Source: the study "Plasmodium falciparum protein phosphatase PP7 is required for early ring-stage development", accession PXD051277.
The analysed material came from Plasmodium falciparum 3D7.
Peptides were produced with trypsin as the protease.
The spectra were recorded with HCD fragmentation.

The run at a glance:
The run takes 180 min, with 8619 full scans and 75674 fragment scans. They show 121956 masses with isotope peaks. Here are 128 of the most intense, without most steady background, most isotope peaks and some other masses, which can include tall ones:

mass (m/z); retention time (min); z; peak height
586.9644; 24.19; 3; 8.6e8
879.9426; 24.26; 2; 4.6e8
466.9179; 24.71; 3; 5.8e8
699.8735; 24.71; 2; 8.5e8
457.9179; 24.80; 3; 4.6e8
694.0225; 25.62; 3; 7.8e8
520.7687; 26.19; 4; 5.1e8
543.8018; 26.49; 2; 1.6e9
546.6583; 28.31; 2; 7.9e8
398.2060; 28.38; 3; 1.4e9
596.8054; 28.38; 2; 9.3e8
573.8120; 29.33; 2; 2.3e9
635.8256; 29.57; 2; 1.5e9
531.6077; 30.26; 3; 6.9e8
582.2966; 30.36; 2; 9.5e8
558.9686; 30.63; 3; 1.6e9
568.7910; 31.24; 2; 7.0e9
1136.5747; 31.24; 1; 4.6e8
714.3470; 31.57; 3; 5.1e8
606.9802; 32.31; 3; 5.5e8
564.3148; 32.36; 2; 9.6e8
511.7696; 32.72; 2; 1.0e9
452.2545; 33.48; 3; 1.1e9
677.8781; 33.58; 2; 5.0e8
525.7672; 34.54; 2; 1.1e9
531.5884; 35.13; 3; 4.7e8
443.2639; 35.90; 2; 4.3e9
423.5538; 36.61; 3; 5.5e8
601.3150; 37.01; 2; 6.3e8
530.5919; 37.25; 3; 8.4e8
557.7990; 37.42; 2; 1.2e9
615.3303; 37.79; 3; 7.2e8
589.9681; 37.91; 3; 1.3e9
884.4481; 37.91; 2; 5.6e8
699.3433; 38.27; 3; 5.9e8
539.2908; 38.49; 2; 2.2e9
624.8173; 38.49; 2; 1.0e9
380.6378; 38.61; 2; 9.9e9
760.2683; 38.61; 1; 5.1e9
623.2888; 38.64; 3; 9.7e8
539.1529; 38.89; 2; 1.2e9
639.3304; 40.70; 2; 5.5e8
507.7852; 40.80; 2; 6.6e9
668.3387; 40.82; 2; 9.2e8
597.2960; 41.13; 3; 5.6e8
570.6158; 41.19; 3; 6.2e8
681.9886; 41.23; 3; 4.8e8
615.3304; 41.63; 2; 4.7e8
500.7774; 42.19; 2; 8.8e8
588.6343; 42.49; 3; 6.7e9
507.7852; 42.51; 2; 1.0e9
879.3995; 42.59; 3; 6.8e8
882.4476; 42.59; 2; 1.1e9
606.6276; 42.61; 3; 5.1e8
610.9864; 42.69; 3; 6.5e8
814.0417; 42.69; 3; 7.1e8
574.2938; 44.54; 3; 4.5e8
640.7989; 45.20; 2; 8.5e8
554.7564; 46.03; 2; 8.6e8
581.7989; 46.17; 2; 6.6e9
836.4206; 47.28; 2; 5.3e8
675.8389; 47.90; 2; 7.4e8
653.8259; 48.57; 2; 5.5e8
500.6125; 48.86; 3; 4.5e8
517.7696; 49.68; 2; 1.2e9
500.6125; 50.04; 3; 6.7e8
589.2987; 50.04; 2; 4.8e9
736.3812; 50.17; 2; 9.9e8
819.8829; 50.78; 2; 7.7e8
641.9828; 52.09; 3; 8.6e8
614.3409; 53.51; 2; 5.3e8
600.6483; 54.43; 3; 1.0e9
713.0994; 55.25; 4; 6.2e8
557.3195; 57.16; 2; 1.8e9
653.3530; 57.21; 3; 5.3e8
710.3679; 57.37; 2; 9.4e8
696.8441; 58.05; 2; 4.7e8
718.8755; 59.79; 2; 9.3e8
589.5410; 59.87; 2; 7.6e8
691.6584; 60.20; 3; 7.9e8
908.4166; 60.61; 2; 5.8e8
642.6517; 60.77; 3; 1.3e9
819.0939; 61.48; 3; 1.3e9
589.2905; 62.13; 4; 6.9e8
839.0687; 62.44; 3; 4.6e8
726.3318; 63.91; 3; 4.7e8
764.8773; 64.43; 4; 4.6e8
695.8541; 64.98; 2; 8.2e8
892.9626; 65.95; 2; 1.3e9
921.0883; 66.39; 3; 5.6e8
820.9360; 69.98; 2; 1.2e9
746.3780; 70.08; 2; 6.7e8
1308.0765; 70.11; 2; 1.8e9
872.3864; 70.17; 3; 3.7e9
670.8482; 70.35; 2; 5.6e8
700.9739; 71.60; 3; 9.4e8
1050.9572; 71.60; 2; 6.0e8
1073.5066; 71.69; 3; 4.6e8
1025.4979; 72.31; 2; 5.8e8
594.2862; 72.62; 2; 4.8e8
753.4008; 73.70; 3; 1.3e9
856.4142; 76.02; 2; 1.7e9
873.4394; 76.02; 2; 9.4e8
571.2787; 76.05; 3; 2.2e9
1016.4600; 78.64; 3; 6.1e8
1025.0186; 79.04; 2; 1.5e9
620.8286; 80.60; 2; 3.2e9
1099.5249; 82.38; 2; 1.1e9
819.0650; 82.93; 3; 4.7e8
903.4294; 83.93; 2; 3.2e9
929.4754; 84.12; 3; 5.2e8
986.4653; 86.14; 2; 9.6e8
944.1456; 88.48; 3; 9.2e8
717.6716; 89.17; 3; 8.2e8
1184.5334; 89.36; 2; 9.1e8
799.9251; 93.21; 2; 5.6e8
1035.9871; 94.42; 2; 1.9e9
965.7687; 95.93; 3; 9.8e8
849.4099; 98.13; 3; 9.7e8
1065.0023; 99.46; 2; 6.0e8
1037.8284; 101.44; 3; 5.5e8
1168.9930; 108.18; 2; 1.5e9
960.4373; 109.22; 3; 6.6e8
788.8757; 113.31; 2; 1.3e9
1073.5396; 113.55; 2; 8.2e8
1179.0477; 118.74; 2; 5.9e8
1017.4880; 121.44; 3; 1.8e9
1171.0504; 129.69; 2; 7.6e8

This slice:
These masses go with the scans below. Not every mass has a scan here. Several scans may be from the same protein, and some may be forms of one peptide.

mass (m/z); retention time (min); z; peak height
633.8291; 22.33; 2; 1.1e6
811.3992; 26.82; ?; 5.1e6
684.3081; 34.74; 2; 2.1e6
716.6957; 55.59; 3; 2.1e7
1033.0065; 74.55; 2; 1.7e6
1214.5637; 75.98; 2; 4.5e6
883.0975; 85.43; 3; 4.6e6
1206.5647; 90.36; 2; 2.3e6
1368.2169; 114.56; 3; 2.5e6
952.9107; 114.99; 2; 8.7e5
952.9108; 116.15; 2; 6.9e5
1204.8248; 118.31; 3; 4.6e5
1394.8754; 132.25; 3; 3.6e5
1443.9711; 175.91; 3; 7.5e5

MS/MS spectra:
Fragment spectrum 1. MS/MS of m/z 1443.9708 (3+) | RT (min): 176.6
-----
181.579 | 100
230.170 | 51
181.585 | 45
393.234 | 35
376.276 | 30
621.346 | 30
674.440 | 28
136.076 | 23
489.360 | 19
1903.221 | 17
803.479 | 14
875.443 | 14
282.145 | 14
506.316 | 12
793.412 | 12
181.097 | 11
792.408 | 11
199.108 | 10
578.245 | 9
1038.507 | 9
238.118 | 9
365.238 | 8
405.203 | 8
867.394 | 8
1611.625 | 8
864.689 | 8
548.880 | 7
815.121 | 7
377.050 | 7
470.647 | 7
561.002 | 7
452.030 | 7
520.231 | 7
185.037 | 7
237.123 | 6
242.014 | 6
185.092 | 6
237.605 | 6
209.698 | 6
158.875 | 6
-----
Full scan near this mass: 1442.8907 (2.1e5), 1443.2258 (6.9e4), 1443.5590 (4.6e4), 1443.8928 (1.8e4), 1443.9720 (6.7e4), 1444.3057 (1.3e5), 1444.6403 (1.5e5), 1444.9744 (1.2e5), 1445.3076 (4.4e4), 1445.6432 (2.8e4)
Assigned peaks: 376.276 (y1 +K[+229.1629]), 489.360 (y2 +L), 674.440 (y4 +GQ), 803.479 (y5 +E), 393.234 (b1 +[+229.1629]-Y), 506.316 (b2 +I), 621.346 (b3 +D), 792.408 (b5 +GN), 875.443 (b6-H3PO4), 1038.507 (b7-H3PO4), 365.238 (a1), 578.245 (internal PTTYD), 136.076 (immonium Y), 230.170 (cleaved tag)
Sequences that fit: {"[+229.1629]-YIDGNT[+79.9663]YDS[+79.9663]NIYSANNGIPTTYDYT[+79.9663]QIEGQLK[+229.1629]": "very weak, 25%", "[+229.1629]-YIDGNT[+79.9663]YDS[+79.9663]NIYS[+79.9663]ANNGIPTTYDYTQIEGQLK[+229.1629]": "very weak, 15%", "[+229.1629]-YIDGNT[+79.9663]YDS[+79.9663]NIYSANNGIPTTYDY[+79.9663]TQIEGQLK[+229.1629]": "very weak, 10%", "[+229.1629]-YIDGNT[+79.9663]YDS[+79.9663]NIYSANNGIPTT[+79.9663]YDYTQIEGQLK[+229.1629]": "very weak, 10%"}
Protein: Glideosome associated protein with multiple membrane spans 2 (PF3D7_0423500, Q8IFN1), if the peptide is right

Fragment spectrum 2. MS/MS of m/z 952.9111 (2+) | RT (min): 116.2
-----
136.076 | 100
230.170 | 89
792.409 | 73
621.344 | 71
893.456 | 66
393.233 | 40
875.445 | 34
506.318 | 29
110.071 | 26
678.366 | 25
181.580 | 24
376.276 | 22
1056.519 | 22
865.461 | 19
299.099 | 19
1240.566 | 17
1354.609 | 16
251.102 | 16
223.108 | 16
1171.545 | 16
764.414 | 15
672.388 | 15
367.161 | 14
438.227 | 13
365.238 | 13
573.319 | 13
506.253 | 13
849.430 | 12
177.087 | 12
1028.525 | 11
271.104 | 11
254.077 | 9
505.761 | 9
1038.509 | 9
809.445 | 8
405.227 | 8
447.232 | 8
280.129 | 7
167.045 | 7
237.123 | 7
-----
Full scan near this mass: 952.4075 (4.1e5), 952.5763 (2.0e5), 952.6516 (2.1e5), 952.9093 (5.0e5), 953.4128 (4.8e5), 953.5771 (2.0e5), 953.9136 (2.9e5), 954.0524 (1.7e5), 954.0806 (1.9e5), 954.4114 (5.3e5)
Assigned peaks: 177.087 (y2 +SA), 393.233 (b1 +[+229.1629]-Y), 506.318 (b2 +I), 621.344 (b3 +D), 678.366 (b4 +G), 792.409 (b5 +N), 893.456 (b6 +T), 1056.519 (b7 +Y), 1171.545 (b8 +D), 875.445 (b6-H2O), 1038.509 (b7-H2O), 1240.566 (b9-H3PO4), 1354.609 (b10-H3PO4), 365.238 (a1), 764.414 (a5), 865.461 (a6), 1028.525 (a7), 223.108 (internal YS-CO), 251.102 (internal YS), 136.076 (immonium Y), 230.170 (cleaved tag)
Sequences that fit: {"[+229.1629]-YIDGNTYDS[+79.9663]NIYSA": "strong, 90%", "[+229.1629]-YIDGNTYDSNIY[+79.9663]SA": "very weak, 5%"}
Protein: Glideosome associated protein with multiple membrane spans 2 (PF3D7_0423500, Q8IFN1)

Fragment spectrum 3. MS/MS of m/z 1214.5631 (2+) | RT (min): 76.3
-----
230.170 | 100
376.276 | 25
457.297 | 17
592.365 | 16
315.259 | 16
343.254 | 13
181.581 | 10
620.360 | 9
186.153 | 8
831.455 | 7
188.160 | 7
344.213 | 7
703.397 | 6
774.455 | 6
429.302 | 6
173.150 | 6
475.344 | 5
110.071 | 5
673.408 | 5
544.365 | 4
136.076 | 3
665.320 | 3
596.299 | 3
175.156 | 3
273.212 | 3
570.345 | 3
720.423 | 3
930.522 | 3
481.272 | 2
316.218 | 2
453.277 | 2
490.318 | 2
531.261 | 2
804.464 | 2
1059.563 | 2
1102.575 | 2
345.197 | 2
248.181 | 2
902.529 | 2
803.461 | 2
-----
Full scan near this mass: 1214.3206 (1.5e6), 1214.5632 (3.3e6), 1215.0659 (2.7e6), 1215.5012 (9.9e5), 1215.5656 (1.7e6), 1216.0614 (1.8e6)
Assigned peaks: 376.276 (y1 +K[+229.1629]), 475.344 (y2 +V), 343.254 (b1 +[+229.1629]-I), 457.297 (b2 +N), 620.360 (b3 +Y), 544.365 (y3-H3PO4), 673.408 (y4-H3PO4), 774.455 (y5-H3PO4), 703.397 (b4-CH4SO), 831.455 (b5-CH4SO), 930.522 (b6-CH4SO), 1059.563 (b7-CH4SO), 315.259 (a1), 429.302 (a2), 592.365 (a3), 136.076 (immonium Y), 230.170 (cleaved tag)
Sequences that fit: {"[+229.1629]-INYM[+15.9949]QVEGNM[+15.9949]DTES[+79.9663]VK[+229.1629]": "strong, 90%", "[+229.1629]-INYM[+15.9949]QVEGNM[+15.9949]DT[+79.9663]ESVK[+229.1629]": "very weak, 10%"}
Protein: SUMO-activating enzyme subunit (PF3D7_1237000, Q8I553)

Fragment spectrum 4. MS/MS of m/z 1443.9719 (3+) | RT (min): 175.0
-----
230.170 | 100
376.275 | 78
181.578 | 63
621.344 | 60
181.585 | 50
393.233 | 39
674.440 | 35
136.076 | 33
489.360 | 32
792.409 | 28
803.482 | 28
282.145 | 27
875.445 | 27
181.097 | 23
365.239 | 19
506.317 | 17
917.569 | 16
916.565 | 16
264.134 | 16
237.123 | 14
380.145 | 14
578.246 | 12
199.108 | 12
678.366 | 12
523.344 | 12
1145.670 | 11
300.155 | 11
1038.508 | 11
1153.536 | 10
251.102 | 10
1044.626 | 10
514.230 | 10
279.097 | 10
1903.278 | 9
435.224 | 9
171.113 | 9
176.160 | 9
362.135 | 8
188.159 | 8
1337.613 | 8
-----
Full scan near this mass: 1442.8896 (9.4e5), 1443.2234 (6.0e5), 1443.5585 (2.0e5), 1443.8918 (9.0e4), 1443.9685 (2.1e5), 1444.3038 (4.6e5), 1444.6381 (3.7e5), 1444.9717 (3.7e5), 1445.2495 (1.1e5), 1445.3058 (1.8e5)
Assigned peaks: 376.275 (y1 +K[+229.1629]), 489.360 (y2 +L), 674.440 (y4 +GQ), 803.482 (y5 +E), 916.565 (y6 +I), 1044.626 (y7 +Q), 1145.670 (y8 +T), 393.233 (b1 +[+229.1629]-Y), 506.317 (b2 +I), 621.344 (b3 +D), 678.366 (b4 +G), 792.409 (b5 +N), 875.445 (b6-H3PO4), 1038.508 (b7-H3PO4), 1153.536 (b8-H3PO4), 365.239 (a1), 171.113 (internal GI), 181.097 (internal PT-H2O), 199.108 (internal PT), 251.102 (internal YD-CO), 279.097 (internal YD), 282.145 (internal PTT-H2O), 300.155 (internal PTT), 362.135 (internal TYD-H2O), 380.145 (internal TYD), 578.246 (internal PTTYD), 136.076 (immonium Y), 230.170 (cleaved tag), 917.569 (y6 isotope)
Sequences that fit: {"[+229.1629]-YIDGNT[+79.9663]YDS[+79.9663]NIYS[+79.9663]ANNGIPTTYDYTQIEGQLK[+229.1629]": "very weak, 20%", "[+229.1629]-YIDGNT[+79.9663]YDS[+79.9663]NIYSANNGIPTT[+79.9663]YDYTQIEGQLK[+229.1629]": "very weak, 20%", "[+229.1629]-YIDGNT[+79.9663]YDS[+79.9663]NIYSANNGIPT[+79.9663]TYDYTQIEGQLK[+229.1629]": "very weak, 15%", "[+229.1629]-YIDGNT[+79.9663]YDS[+79.9663]NIYSANNGIPTTY[+79.9663]DYTQIEGQLK[+229.1629]": "very weak, 10%"}
Protein: Glideosome associated protein with multiple membrane spans 2 (PF3D7_0423500, Q8IFN1), if the peptide is right

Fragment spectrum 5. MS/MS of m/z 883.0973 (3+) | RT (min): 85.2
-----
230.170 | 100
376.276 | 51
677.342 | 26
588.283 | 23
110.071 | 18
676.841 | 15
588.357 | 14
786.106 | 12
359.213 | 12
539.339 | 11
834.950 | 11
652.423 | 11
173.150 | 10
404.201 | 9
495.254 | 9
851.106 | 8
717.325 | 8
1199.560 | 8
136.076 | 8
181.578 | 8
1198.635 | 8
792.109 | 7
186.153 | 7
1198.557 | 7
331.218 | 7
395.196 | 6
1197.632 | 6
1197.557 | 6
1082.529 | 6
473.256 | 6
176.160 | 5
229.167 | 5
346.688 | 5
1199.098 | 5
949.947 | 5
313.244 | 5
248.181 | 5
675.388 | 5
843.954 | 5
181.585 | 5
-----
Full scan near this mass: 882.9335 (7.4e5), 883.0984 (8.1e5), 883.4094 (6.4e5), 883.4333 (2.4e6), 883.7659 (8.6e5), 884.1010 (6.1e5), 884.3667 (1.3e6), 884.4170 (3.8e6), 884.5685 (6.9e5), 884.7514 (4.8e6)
Assigned peaks: 376.276 (y1 +K[+229.1629]), 539.339 (y2 +Y), 652.423 (y3 +I), 1198.557 (y7), 359.213 (b1 +[+229.1629]-E), 473.256 (b2 +N), 588.283 (b3 +D), 717.325 (b4 +E), 676.841 (b7^2+ +YK[+229.1629]D), 1197.632 (y8-H3PO4), 331.218 (a1), 136.076 (immonium Y), 230.170 (cleaved tag), 1198.635 (y8-H3PO4 isotope), 1199.560 (y7 isotope)
Sequences that fit: {"[+229.1629]-ENDEYK[+229.1629]DPTYS[+79.9663]DIYK[+229.1629]": "moderate, 70%", "[+229.1629]-ENDEYK[+229.1629]DPT[+79.9663]YSDIYK[+229.1629]": "very weak, 15%", "[+229.1629]-ENDEYK[+229.1629]DPTY[+79.9663]SDIYK[+229.1629]": "very weak, 15%"}
Protein: Origin recognition complex subunit 5 (ORC5, O96237)

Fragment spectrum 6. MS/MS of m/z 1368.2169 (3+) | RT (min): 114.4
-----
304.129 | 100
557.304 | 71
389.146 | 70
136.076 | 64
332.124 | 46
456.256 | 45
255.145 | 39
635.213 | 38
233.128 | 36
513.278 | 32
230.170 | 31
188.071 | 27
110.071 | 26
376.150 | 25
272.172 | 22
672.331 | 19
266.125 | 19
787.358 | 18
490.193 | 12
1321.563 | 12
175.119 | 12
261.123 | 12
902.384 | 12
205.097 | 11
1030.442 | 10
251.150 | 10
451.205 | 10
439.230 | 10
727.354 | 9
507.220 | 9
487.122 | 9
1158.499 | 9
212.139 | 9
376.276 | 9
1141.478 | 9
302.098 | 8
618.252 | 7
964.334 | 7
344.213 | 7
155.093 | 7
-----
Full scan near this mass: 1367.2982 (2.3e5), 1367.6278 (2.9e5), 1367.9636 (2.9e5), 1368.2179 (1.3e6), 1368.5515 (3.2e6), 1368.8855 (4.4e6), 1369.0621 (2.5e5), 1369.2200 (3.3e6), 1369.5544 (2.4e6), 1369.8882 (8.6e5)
Assigned peaks: 175.119 (y1 +R), 272.172 (y2 +P), 456.256 (y4 +PS), 557.304 (y5 +T), 672.331 (y6 +D), 787.358 (y7 +D), 902.384 (y8 +D), 1030.442 (y9 +Q), 1158.499 (y10 +Q), 1321.563 (y11 +Y), 487.122 (b4), 255.145 (y2-NH3), 439.230 (y4-NH3), 1141.478 (y10-NH3), 332.124 (b3-H3PO4), 389.146 (b4-H3PO4), 635.213 (b6-H3PO4), 964.334 (b9-H3PO4), 233.128 (internal PY-CO), 251.150 (internal LH), 261.123 (internal PY), 266.125 (internal HQ), 302.098 (internal DDA), 376.150 (internal PYD), 451.205 (internal HQGQ), 490.193 (internal PYDN), 618.252 (internal PYDNQ), 110.071 (immonium H), 136.076 (immonium Y)
Sequences that fit: {"[+42.0106]-GS[+79.9663]YGMDVDDAYLHQGQYAAPYDNQYQQDDDTPSPR": "strong, 90%"}
Protein: Glideosome associated protein with multiple membrane spans 2 (PF3D7_0423500, Q8IFN1)

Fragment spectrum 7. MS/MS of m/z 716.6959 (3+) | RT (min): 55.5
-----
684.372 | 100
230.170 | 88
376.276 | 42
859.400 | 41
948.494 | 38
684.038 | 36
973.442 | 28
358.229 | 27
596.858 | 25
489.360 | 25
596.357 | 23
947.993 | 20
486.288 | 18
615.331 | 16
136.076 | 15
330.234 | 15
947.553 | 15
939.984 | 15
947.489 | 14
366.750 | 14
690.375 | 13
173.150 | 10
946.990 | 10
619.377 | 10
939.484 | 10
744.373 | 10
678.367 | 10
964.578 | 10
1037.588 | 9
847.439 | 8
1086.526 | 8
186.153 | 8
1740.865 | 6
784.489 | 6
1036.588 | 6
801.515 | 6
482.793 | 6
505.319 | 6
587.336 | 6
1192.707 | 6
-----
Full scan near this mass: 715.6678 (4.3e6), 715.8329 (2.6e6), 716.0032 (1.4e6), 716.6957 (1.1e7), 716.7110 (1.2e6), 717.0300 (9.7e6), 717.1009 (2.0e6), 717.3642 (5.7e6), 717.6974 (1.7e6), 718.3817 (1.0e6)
Assigned peaks: 376.276 (y1 +K[+229.1629]), 489.360 (y2 +I), 366.750 (y4^2+ +SR), 358.229 (b1 +[+229.1629]-Q), 486.288 (b2 +Q), 615.331 (b3 +E), 744.373 (b4 +E), 859.400 (b5 +D), 973.442 (b6 +N), 1086.526 (b7 +L), 801.515 (y5-H3PO4), 964.578 (y6-H3PO4), 482.793 (y6-H3PO4^2+), 596.357 (y8-H3PO4^2+), 330.234 (a1), 587.336 (a3), 684.038 (prec-H3PO4^3+), 136.076 (immonium Y), 230.170 (cleaved tag), 596.858 (y8-H3PO4^2+ isotope)
Sequences that fit: {"[+229.1629]-QQEEDNLYS[+79.9663]SRIK[+229.1629]": "moderate, 65%", "[+229.1629]-QQEEDNLYSS[+79.9663]RIK[+229.1629]": "very weak, 30%"}
Protein: Eukaryotic translation initiation factor 3 subunit D (PF3D7_1007900, Q8IJW4)

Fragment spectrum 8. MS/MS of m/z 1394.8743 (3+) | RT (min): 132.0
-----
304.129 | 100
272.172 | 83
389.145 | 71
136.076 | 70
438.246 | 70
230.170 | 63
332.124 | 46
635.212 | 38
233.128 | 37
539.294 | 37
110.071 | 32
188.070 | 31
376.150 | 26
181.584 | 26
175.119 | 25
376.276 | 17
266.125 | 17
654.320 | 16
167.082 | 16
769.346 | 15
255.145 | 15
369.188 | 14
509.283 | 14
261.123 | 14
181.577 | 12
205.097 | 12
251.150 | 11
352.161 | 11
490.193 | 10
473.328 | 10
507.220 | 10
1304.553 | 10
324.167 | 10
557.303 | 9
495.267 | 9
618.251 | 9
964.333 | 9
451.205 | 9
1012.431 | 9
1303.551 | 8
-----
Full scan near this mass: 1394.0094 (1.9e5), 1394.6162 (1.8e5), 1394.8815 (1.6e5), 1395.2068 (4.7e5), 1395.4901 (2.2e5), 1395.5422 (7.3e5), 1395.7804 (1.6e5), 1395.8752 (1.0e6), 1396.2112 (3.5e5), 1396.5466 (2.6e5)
Assigned peaks: 175.119 (y1 +R), 272.172 (y2 +P), 255.145 (y2-NH3), 438.246 (y4-H3PO4), 539.294 (y5-H3PO4), 654.320 (y6-H3PO4), 769.346 (y7-H3PO4), 1012.431 (y9-H3PO4), 1303.551 (y11-H3PO4), 332.124 (b3-H3PO4), 389.145 (b4-H3PO4), 635.212 (b6-H3PO4), 964.333 (b9-H3PO4), 233.128 (internal PY-CO), 251.150 (internal LH), 261.123 (internal PY), 266.125 (internal HQ), 376.150 (internal PYD), 451.205 (internal HQGQ), 490.193 (internal PYDN), 618.251 (internal PYDNQ), 110.071 (immonium H), 136.076 (immonium Y), 1304.553 (y11-H3PO4 isotope)
Sequences that fit: {"[+42.0106]-GS[+79.9663]YGMDVDDAYLHQGQYAAPYDNQYQQDDDTPS[+79.9663]PR": "strong, 90%"}
Protein: Glideosome associated protein with multiple membrane spans 2 (PF3D7_0423500, Q8IFN1)

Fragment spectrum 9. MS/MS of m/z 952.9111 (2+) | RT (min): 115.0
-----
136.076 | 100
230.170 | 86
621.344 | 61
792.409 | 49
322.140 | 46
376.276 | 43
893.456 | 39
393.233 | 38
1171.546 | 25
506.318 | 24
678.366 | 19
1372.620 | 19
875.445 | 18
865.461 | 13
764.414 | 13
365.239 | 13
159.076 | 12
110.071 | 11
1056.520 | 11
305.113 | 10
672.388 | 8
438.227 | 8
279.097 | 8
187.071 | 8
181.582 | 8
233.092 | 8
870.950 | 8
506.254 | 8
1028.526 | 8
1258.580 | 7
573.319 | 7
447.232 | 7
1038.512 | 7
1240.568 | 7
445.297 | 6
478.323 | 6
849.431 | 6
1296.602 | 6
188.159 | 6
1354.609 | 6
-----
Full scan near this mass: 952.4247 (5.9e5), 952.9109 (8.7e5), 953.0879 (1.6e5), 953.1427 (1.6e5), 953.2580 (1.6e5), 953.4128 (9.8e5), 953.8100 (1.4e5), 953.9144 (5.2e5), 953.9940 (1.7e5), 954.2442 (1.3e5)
Same precursor as scan 2. A modification may sit on another residue here, which would move the fragments between the two sites. Recurring here: scan 2's b1, b2, b3, b4, b5, b6, b7 and b8.
Assigned peaks: 393.233 (b1 +[+229.1629]-Y), 506.318 (b2 +I), 621.344 (b3 +D), 678.366 (b4 +G), 792.409 (b5 +N), 893.456 (b6 +T), 1056.520 (b7 +Y), 1171.546 (b8 +D), 1258.580 (b9 +S), 1372.620 (b10 +N), 159.076 (y2-H3PO4), 322.140 (y3-H3PO4), 875.445 (b6-H2O), 1038.512 (b7-H2O), 1240.568 (b9-H2O), 1354.609 (b10-H2O), 365.239 (a1), 478.323 (a2), 764.414 (a5), 865.461 (a6), 1028.526 (a7), 279.097 (internal YD), 136.076 (immonium Y), 230.170 (cleaved tag)
Sequences that fit: {"[+229.1629]-YIDGNTYDSNIYS[+79.9663]A": "very strong, 99%"}
Protein: Glideosome associated protein with multiple membrane spans 2 (PF3D7_0423500, Q8IFN1)

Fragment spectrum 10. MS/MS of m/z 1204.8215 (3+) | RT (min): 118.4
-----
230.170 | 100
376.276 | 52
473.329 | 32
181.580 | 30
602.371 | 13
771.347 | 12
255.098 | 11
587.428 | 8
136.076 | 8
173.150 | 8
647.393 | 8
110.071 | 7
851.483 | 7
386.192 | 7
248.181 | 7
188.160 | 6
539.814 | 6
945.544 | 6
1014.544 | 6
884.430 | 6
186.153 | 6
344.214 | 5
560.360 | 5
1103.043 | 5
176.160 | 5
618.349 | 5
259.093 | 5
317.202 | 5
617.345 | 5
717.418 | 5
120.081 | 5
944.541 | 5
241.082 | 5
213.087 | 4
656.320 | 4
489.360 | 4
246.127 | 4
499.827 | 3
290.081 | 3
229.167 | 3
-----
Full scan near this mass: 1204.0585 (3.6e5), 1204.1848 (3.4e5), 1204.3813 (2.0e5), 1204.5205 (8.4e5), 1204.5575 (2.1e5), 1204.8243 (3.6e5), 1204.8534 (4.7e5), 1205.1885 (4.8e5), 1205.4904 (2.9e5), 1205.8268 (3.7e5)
Assigned peaks: 376.276 (y1 +K[+229.1629]), 473.329 (y2 +P), 560.360 (y3 +S), 647.393 (y4 +S), 851.483 (y6 +GF), 1014.544 (y7 +Y), 344.214 (b1 +[+229.1629]-N), 656.320 (b4-H3PO4), 771.347 (b5-H3PO4), 884.430 (b6-H3PO4), 120.081 (immonium F), 136.076 (immonium Y), 230.170 (cleaved tag)
Sequences that fit: {"[+229.1629]-NNES[+79.9663]DINS[+79.9663]DDC[+57.0215]NETAQEC[+57.0215]IYGFSSPK[+229.1629]": "weak, 55%", "[+229.1629]-NNES[+79.9663]DINSDDC[+57.0215]NET[+79.9663]AQEC[+57.0215]IYGFSSPK[+229.1629]": "very weak, 35%"}
Protein: Origin recognition complex subunit 5 (ORC5, O96237)

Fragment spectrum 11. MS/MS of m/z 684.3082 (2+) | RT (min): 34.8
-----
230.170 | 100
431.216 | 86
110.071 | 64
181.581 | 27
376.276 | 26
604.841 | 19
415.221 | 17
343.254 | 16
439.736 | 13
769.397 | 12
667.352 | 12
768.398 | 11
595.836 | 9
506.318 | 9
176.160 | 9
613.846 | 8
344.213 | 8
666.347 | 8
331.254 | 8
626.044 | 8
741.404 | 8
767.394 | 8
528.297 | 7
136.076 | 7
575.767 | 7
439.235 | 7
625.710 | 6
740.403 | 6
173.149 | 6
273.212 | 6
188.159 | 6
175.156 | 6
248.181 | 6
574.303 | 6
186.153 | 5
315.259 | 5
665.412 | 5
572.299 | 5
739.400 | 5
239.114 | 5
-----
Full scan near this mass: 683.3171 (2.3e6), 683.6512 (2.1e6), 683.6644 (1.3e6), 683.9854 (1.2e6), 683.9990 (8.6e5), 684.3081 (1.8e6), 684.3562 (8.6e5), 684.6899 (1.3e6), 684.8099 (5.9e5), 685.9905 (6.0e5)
Assigned peaks: none
Sequences that fit: no reliable match

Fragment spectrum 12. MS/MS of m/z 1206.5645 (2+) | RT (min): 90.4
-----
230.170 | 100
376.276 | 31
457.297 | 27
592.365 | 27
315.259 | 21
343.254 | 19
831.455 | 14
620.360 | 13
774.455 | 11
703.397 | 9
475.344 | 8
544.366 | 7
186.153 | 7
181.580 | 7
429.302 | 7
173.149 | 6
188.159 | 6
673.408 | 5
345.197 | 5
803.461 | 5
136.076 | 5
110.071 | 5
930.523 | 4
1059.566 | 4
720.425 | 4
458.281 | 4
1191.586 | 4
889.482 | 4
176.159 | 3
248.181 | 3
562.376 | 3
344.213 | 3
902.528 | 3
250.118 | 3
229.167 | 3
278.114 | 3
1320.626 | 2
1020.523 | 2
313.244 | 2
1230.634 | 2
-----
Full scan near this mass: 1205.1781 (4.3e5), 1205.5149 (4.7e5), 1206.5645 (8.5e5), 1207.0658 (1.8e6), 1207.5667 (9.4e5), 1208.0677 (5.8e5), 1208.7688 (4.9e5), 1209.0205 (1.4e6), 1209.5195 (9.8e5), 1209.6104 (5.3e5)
Compared with scan 3, this peptide measures about 16.00 Da lighter. Recurring here: that scan's b1, b2, b3, y1 and y2.
Assigned peaks: 376.276 (y1 +K[+229.1629]), 475.344 (y2 +V), 343.254 (b1 +[+229.1629]-I), 457.297 (b2 +N), 620.360 (b3 +Y), 544.366 (y3-H3PO4), 673.408 (y4-H3PO4), 774.455 (y5-H3PO4), 889.482 (y6-H3PO4), 1020.523 (y7-H3PO4), 1191.586 (y9-H3PO4), 1320.626 (y10-H3PO4), 703.397 (b4-CH4SO), 831.455 (b5-CH4SO), 930.523 (b6-CH4SO), 1059.566 (b7-CH4SO), 1230.634 (b9-CH4SO), 315.259 (a1), 429.302 (a2), 592.365 (a3), 250.118 (internal NY-CO), 278.114 (internal NY), 136.076 (immonium Y), 230.170 (cleaved tag)
Sequences that fit: {"[+229.1629]-INYM[+15.9949]QVEGNMDTES[+79.9663]VK[+229.1629]": "weak, 50%", "[+229.1629]-INYM[+15.9949]QVEGNMDT[+79.9663]ESVK[+229.1629]": "weak, 50%"}
Protein: SUMO-activating enzyme subunit (PF3D7_1237000, Q8I553)

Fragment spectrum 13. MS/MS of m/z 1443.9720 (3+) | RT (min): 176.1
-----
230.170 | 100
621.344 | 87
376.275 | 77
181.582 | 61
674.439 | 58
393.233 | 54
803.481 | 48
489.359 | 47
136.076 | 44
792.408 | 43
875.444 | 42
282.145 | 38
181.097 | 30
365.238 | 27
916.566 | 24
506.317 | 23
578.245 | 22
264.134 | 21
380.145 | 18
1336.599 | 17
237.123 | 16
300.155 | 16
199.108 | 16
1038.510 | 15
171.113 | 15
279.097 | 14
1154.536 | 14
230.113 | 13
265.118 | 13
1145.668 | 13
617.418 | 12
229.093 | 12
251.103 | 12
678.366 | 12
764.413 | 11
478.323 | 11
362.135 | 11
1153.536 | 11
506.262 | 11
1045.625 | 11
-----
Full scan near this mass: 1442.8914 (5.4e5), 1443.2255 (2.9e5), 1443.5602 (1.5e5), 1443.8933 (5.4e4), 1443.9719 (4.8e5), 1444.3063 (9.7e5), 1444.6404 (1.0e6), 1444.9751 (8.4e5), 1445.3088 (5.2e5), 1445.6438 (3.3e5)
Assigned peaks: 376.275 (y1 +K[+229.1629]), 489.359 (y2 +L), 617.418 (y3 +Q), 674.439 (y4 +G), 803.481 (y5 +E), 916.566 (y6 +I), 1145.668 (y8 +TQ), 393.233 (b1 +[+229.1629]-Y), 506.317 (b2 +I), 621.344 (b3 +D), 678.366 (b4 +G), 792.408 (b5 +N), 875.444 (b6-H3PO4), 1038.510 (b7-H3PO4), 1153.536 (b8-H3PO4), 365.238 (a1), 478.323 (a2), 764.413 (a5), 171.113 (internal GI), 181.097 (internal PT-H2O), 199.108 (internal PT), 229.093 (internal NN), 230.113 (internal TQ), 237.123 (internal TY-CO), 251.103 (internal YD-CO), 265.118 (internal TY), 279.097 (internal YD), 282.145 (internal PTT-H2O), 300.155 (internal PTT), 362.135 (internal TYD-H2O), 380.145 (internal TYD), 506.262 (internal YTQI), 578.245 (internal PTTYD), 136.076 (immonium Y), 230.170 (cleaved tag), 1154.536 (b8-H3PO4 isotope)
Sequences that fit: {"[+229.1629]-YIDGNT[+79.9663]YDS[+79.9663]NIYS[+79.9663]ANNGIPTTYDYTQIEGQLK[+229.1629]": "very weak, 30%", "[+229.1629]-YIDGNT[+79.9663]YDS[+79.9663]NIY[+79.9663]SANNGIPTTYDYTQIEGQLK[+229.1629]": "very weak, 15%", "[+229.1629]-YIDGNT[+79.9663]YDSNIY[+79.9663]S[+79.9663]ANNGIPTTYDYTQIEGQLK[+229.1629]": "very weak, 15%"}
Protein: Glideosome associated protein with multiple membrane spans 2 (PF3D7_0423500, Q8IFN1), if the peptide is right

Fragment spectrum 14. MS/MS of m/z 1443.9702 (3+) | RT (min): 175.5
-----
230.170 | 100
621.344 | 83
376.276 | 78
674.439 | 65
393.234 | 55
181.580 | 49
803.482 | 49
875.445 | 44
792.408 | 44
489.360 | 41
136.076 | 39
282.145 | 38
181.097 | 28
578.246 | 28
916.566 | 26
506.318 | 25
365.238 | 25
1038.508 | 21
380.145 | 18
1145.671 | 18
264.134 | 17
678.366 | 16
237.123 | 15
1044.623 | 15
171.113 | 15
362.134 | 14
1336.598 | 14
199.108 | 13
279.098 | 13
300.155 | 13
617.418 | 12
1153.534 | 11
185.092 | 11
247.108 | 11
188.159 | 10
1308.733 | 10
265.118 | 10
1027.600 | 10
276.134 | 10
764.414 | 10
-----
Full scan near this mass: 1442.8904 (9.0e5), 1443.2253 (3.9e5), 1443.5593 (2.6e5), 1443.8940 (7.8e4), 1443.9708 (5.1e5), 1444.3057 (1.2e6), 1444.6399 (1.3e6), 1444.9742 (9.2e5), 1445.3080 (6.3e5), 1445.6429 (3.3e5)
Assigned peaks: 376.276 (y1 +K[+229.1629]), 489.360 (y2 +L), 617.418 (y3 +Q), 674.439 (y4 +G), 803.482 (y5 +E), 916.566 (y6 +I), 1044.623 (y7 +Q), 1145.671 (y8 +T), 1308.733 (y9 +Y), 393.234 (b1 +[+229.1629]-Y), 506.318 (b2 +I), 621.344 (b3 +D), 678.366 (b4 +G), 792.408 (b5 +N), 1027.600 (y7-NH3), 875.445 (b6-H3PO4), 1038.508 (b7-H3PO4), 1153.534 (b8-H3PO4), 365.238 (a1), 764.414 (a5), 171.113 (internal GI), 181.097 (internal PT-H2O), 199.108 (internal PT), 237.123 (internal YT-CO), 247.108 (internal YT-H2O), 265.118 (internal YT), 279.098 (internal YD), 282.145 (internal IEG-H2O), 300.155 (internal IEG), 362.134 (internal DYT-H2O), 380.145 (internal DYT), 136.076 (immonium Y), 230.170 (cleaved tag)
Sequences that fit: {"[+229.1629]-YIDGNT[+79.9663]YDS[+79.9663]NIYSANNGIPTT[+79.9663]YDYTQIEGQLK[+229.1629]": "very weak, 30%", "[+229.1629]-YIDGNT[+79.9663]YDS[+79.9663]NIYSANNGIPT[+79.9663]TYDYTQIEGQLK[+229.1629]": "very weak, 30%", "[+229.1629]-YIDGNT[+79.9663]YDSNIYSANNGIPT[+79.9663]T[+79.9663]YDYTQIEGQLK[+229.1629]": "very weak, 15%", "[+229.1629]-YIDGNTYDS[+79.9663]NIYS[+79.9663]ANNGIPTT[+79.9663]YDYTQIEGQLK[+229.1629]": "very weak, 5%"}
Protein: Glideosome associated protein with multiple membrane spans 2 (PF3D7_0423500, Q8IFN1), if the peptide is right

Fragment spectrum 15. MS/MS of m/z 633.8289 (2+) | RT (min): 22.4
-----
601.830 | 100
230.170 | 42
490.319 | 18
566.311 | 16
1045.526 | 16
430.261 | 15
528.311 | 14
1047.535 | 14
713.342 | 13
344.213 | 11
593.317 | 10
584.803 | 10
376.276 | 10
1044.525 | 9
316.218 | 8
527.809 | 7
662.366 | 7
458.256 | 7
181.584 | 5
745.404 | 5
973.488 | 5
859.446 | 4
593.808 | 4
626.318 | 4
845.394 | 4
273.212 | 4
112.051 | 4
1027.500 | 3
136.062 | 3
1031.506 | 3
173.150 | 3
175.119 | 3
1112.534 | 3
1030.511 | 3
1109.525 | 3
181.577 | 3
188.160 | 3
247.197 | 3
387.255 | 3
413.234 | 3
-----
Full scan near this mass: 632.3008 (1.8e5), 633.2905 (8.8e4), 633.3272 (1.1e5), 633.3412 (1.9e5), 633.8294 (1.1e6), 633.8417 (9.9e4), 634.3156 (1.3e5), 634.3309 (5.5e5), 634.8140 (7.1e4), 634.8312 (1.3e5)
Assigned peaks: 376.276 (y1 +K[+229.1629]), 490.319 (y2 +N), 662.366 (y4 +GD), 344.213 (b1 +[+229.1629]-N), 458.256 (b2 +N), 745.404 (y5-CH4SO), 859.446 (y6-CH4SO), 713.342 (b5-CH4SO), 316.218 (a1), 430.261 (a2), 601.830 (prec-CH4SO^2+), 230.170 (cleaved tag)
Sequences that fit: {"[+229.1629]-NNM[+15.9949]GDNK[+229.1629]": "very strong, 99%"}
Protein: SUMO-activating enzyme subunit (PF3D7_1237000, Q8I553)

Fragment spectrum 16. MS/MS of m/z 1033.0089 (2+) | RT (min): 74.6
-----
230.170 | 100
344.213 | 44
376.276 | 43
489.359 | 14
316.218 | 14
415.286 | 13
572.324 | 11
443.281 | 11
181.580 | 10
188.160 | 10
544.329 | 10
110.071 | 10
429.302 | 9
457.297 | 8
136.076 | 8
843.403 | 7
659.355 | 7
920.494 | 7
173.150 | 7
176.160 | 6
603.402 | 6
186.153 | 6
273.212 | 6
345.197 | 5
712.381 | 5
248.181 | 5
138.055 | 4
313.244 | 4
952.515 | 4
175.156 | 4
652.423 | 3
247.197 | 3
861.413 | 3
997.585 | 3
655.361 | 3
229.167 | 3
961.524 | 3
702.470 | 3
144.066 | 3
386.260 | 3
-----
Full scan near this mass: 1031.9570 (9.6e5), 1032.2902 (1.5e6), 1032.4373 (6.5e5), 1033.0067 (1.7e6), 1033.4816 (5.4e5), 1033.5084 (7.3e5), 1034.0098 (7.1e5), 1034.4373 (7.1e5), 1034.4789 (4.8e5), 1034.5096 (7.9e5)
Assigned peaks: 376.276 (y1 +K[+229.1629]), 489.359 (y2 +I), 652.423 (y3 +Y), 344.213 (b1 +[+229.1629]-N), 443.281 (b2 +V), 572.324 (b3 +E), 655.361 (b4-CH4SO), 712.381 (b5-CH4SO), 316.218 (a1), 415.286 (a2), 544.329 (a3), 136.076 (immonium Y), 230.170 (cleaved tag)
Sequences that fit: {"[+229.1629]-NVEM[+15.9949]GVT[+79.9663]ENNYIK[+229.1629]": "very strong, 98%"}
Protein: Glideosome associated protein with multiple membrane spans 2 (PF3D7_0423500, Q8IFN1)

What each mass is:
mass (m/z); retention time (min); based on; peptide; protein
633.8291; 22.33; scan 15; [+229.1629]-NNM[+15.9949]GDNK[+229.1629]; SUMO-activating enzyme subunit (Q8I553)
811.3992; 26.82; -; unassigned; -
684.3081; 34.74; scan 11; unassigned; -
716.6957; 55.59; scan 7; [+229.1629]-QQEEDNLYS[+79.9663]SRIK[+229.1629] (site uncertain); Eukaryotic translation initiation factor 3 subunit D (Q8IJW4)
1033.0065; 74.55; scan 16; [+229.1629]-NVEM[+15.9949]GVT[+79.9663]ENNYIK[+229.1629]; Glideosome associated protein with multiple membrane spans 2 (Q8IFN1)
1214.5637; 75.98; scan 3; [+229.1629]-INYM[+15.9949]QVEGNM[+15.9949]DTES[+79.9663]VK[+229.1629] (site uncertain); SUMO-activating enzyme subunit (Q8I553)
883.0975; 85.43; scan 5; [+229.1629]-ENDEYK[+229.1629]DPTYS[+79.9663]DIYK[+229.1629] (site uncertain); ORC5
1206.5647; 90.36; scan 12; [+229.1629]-INYM[+15.9949]QVEGNMDTES[+79.9663]VK[+229.1629] (site uncertain); SUMO-activating enzyme subunit (Q8I553)
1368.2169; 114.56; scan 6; [+42.0106]-GS[+79.9663]YGMDVDDAYLHQGQYAAPYDNQYQQDDDTPSPR; Glideosome associated protein with multiple membrane spans 2 (Q8IFN1)
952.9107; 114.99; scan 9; [+229.1629]-YIDGNTYDSNIYS[+79.9663]A; Glideosome associated protein with multiple membrane spans 2 (Q8IFN1)
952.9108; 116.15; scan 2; [+229.1629]-YIDGNTYDS[+79.9663]NIYSA (site uncertain); Glideosome associated protein with multiple membrane spans 2 (Q8IFN1)
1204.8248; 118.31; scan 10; [+229.1629]-NNES[+79.9663]DINS[+79.9663]DDC[+57.0215]NETAQEC[+57.0215]IYGFSSPK[+229.1629] (site uncertain); ORC5
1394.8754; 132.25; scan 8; [+42.0106]-GS[+79.9663]YGMDVDDAYLHQGQYAAPYDNQYQQDDDTPS[+79.9663]PR; Glideosome associated protein with multiple membrane spans 2 (Q8IFN1)
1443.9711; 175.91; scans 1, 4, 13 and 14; [+229.1629]-YIDGNT[+79.9663]YDS[+79.9663]NIYS[+79.9663]ANNGIPTTYDYTQIEGQLK[+229.1629] (only a guess); Glideosome associated protein with multiple membrane spans 2 (Q8IFN1), if the peptide is right

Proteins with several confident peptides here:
- Scans 2, 6, 8, 9 and 16: 3 peptides of Glideosome associated protein with multiple membrane spans 2 (PF3D7_0423500, Q8IFN1). These scans cover residues 2-36, 323-336 and 356-368 of its 372 residues. Scans 1, 4, 13 and 14 may belong here too.
- Scans 3, 12 and 15: 2 peptides of SUMO-activating enzyme subunit (PF3D7_1237000, Q8I553). These scans cover residues 289-295 and 622-637 of its 686 residues.
- Scans 5 and 10: 2 peptides of Origin recognition complex subunit 5 (ORC5, O96237). These scans cover residues 6-31 and 160-174 of its 899 residues.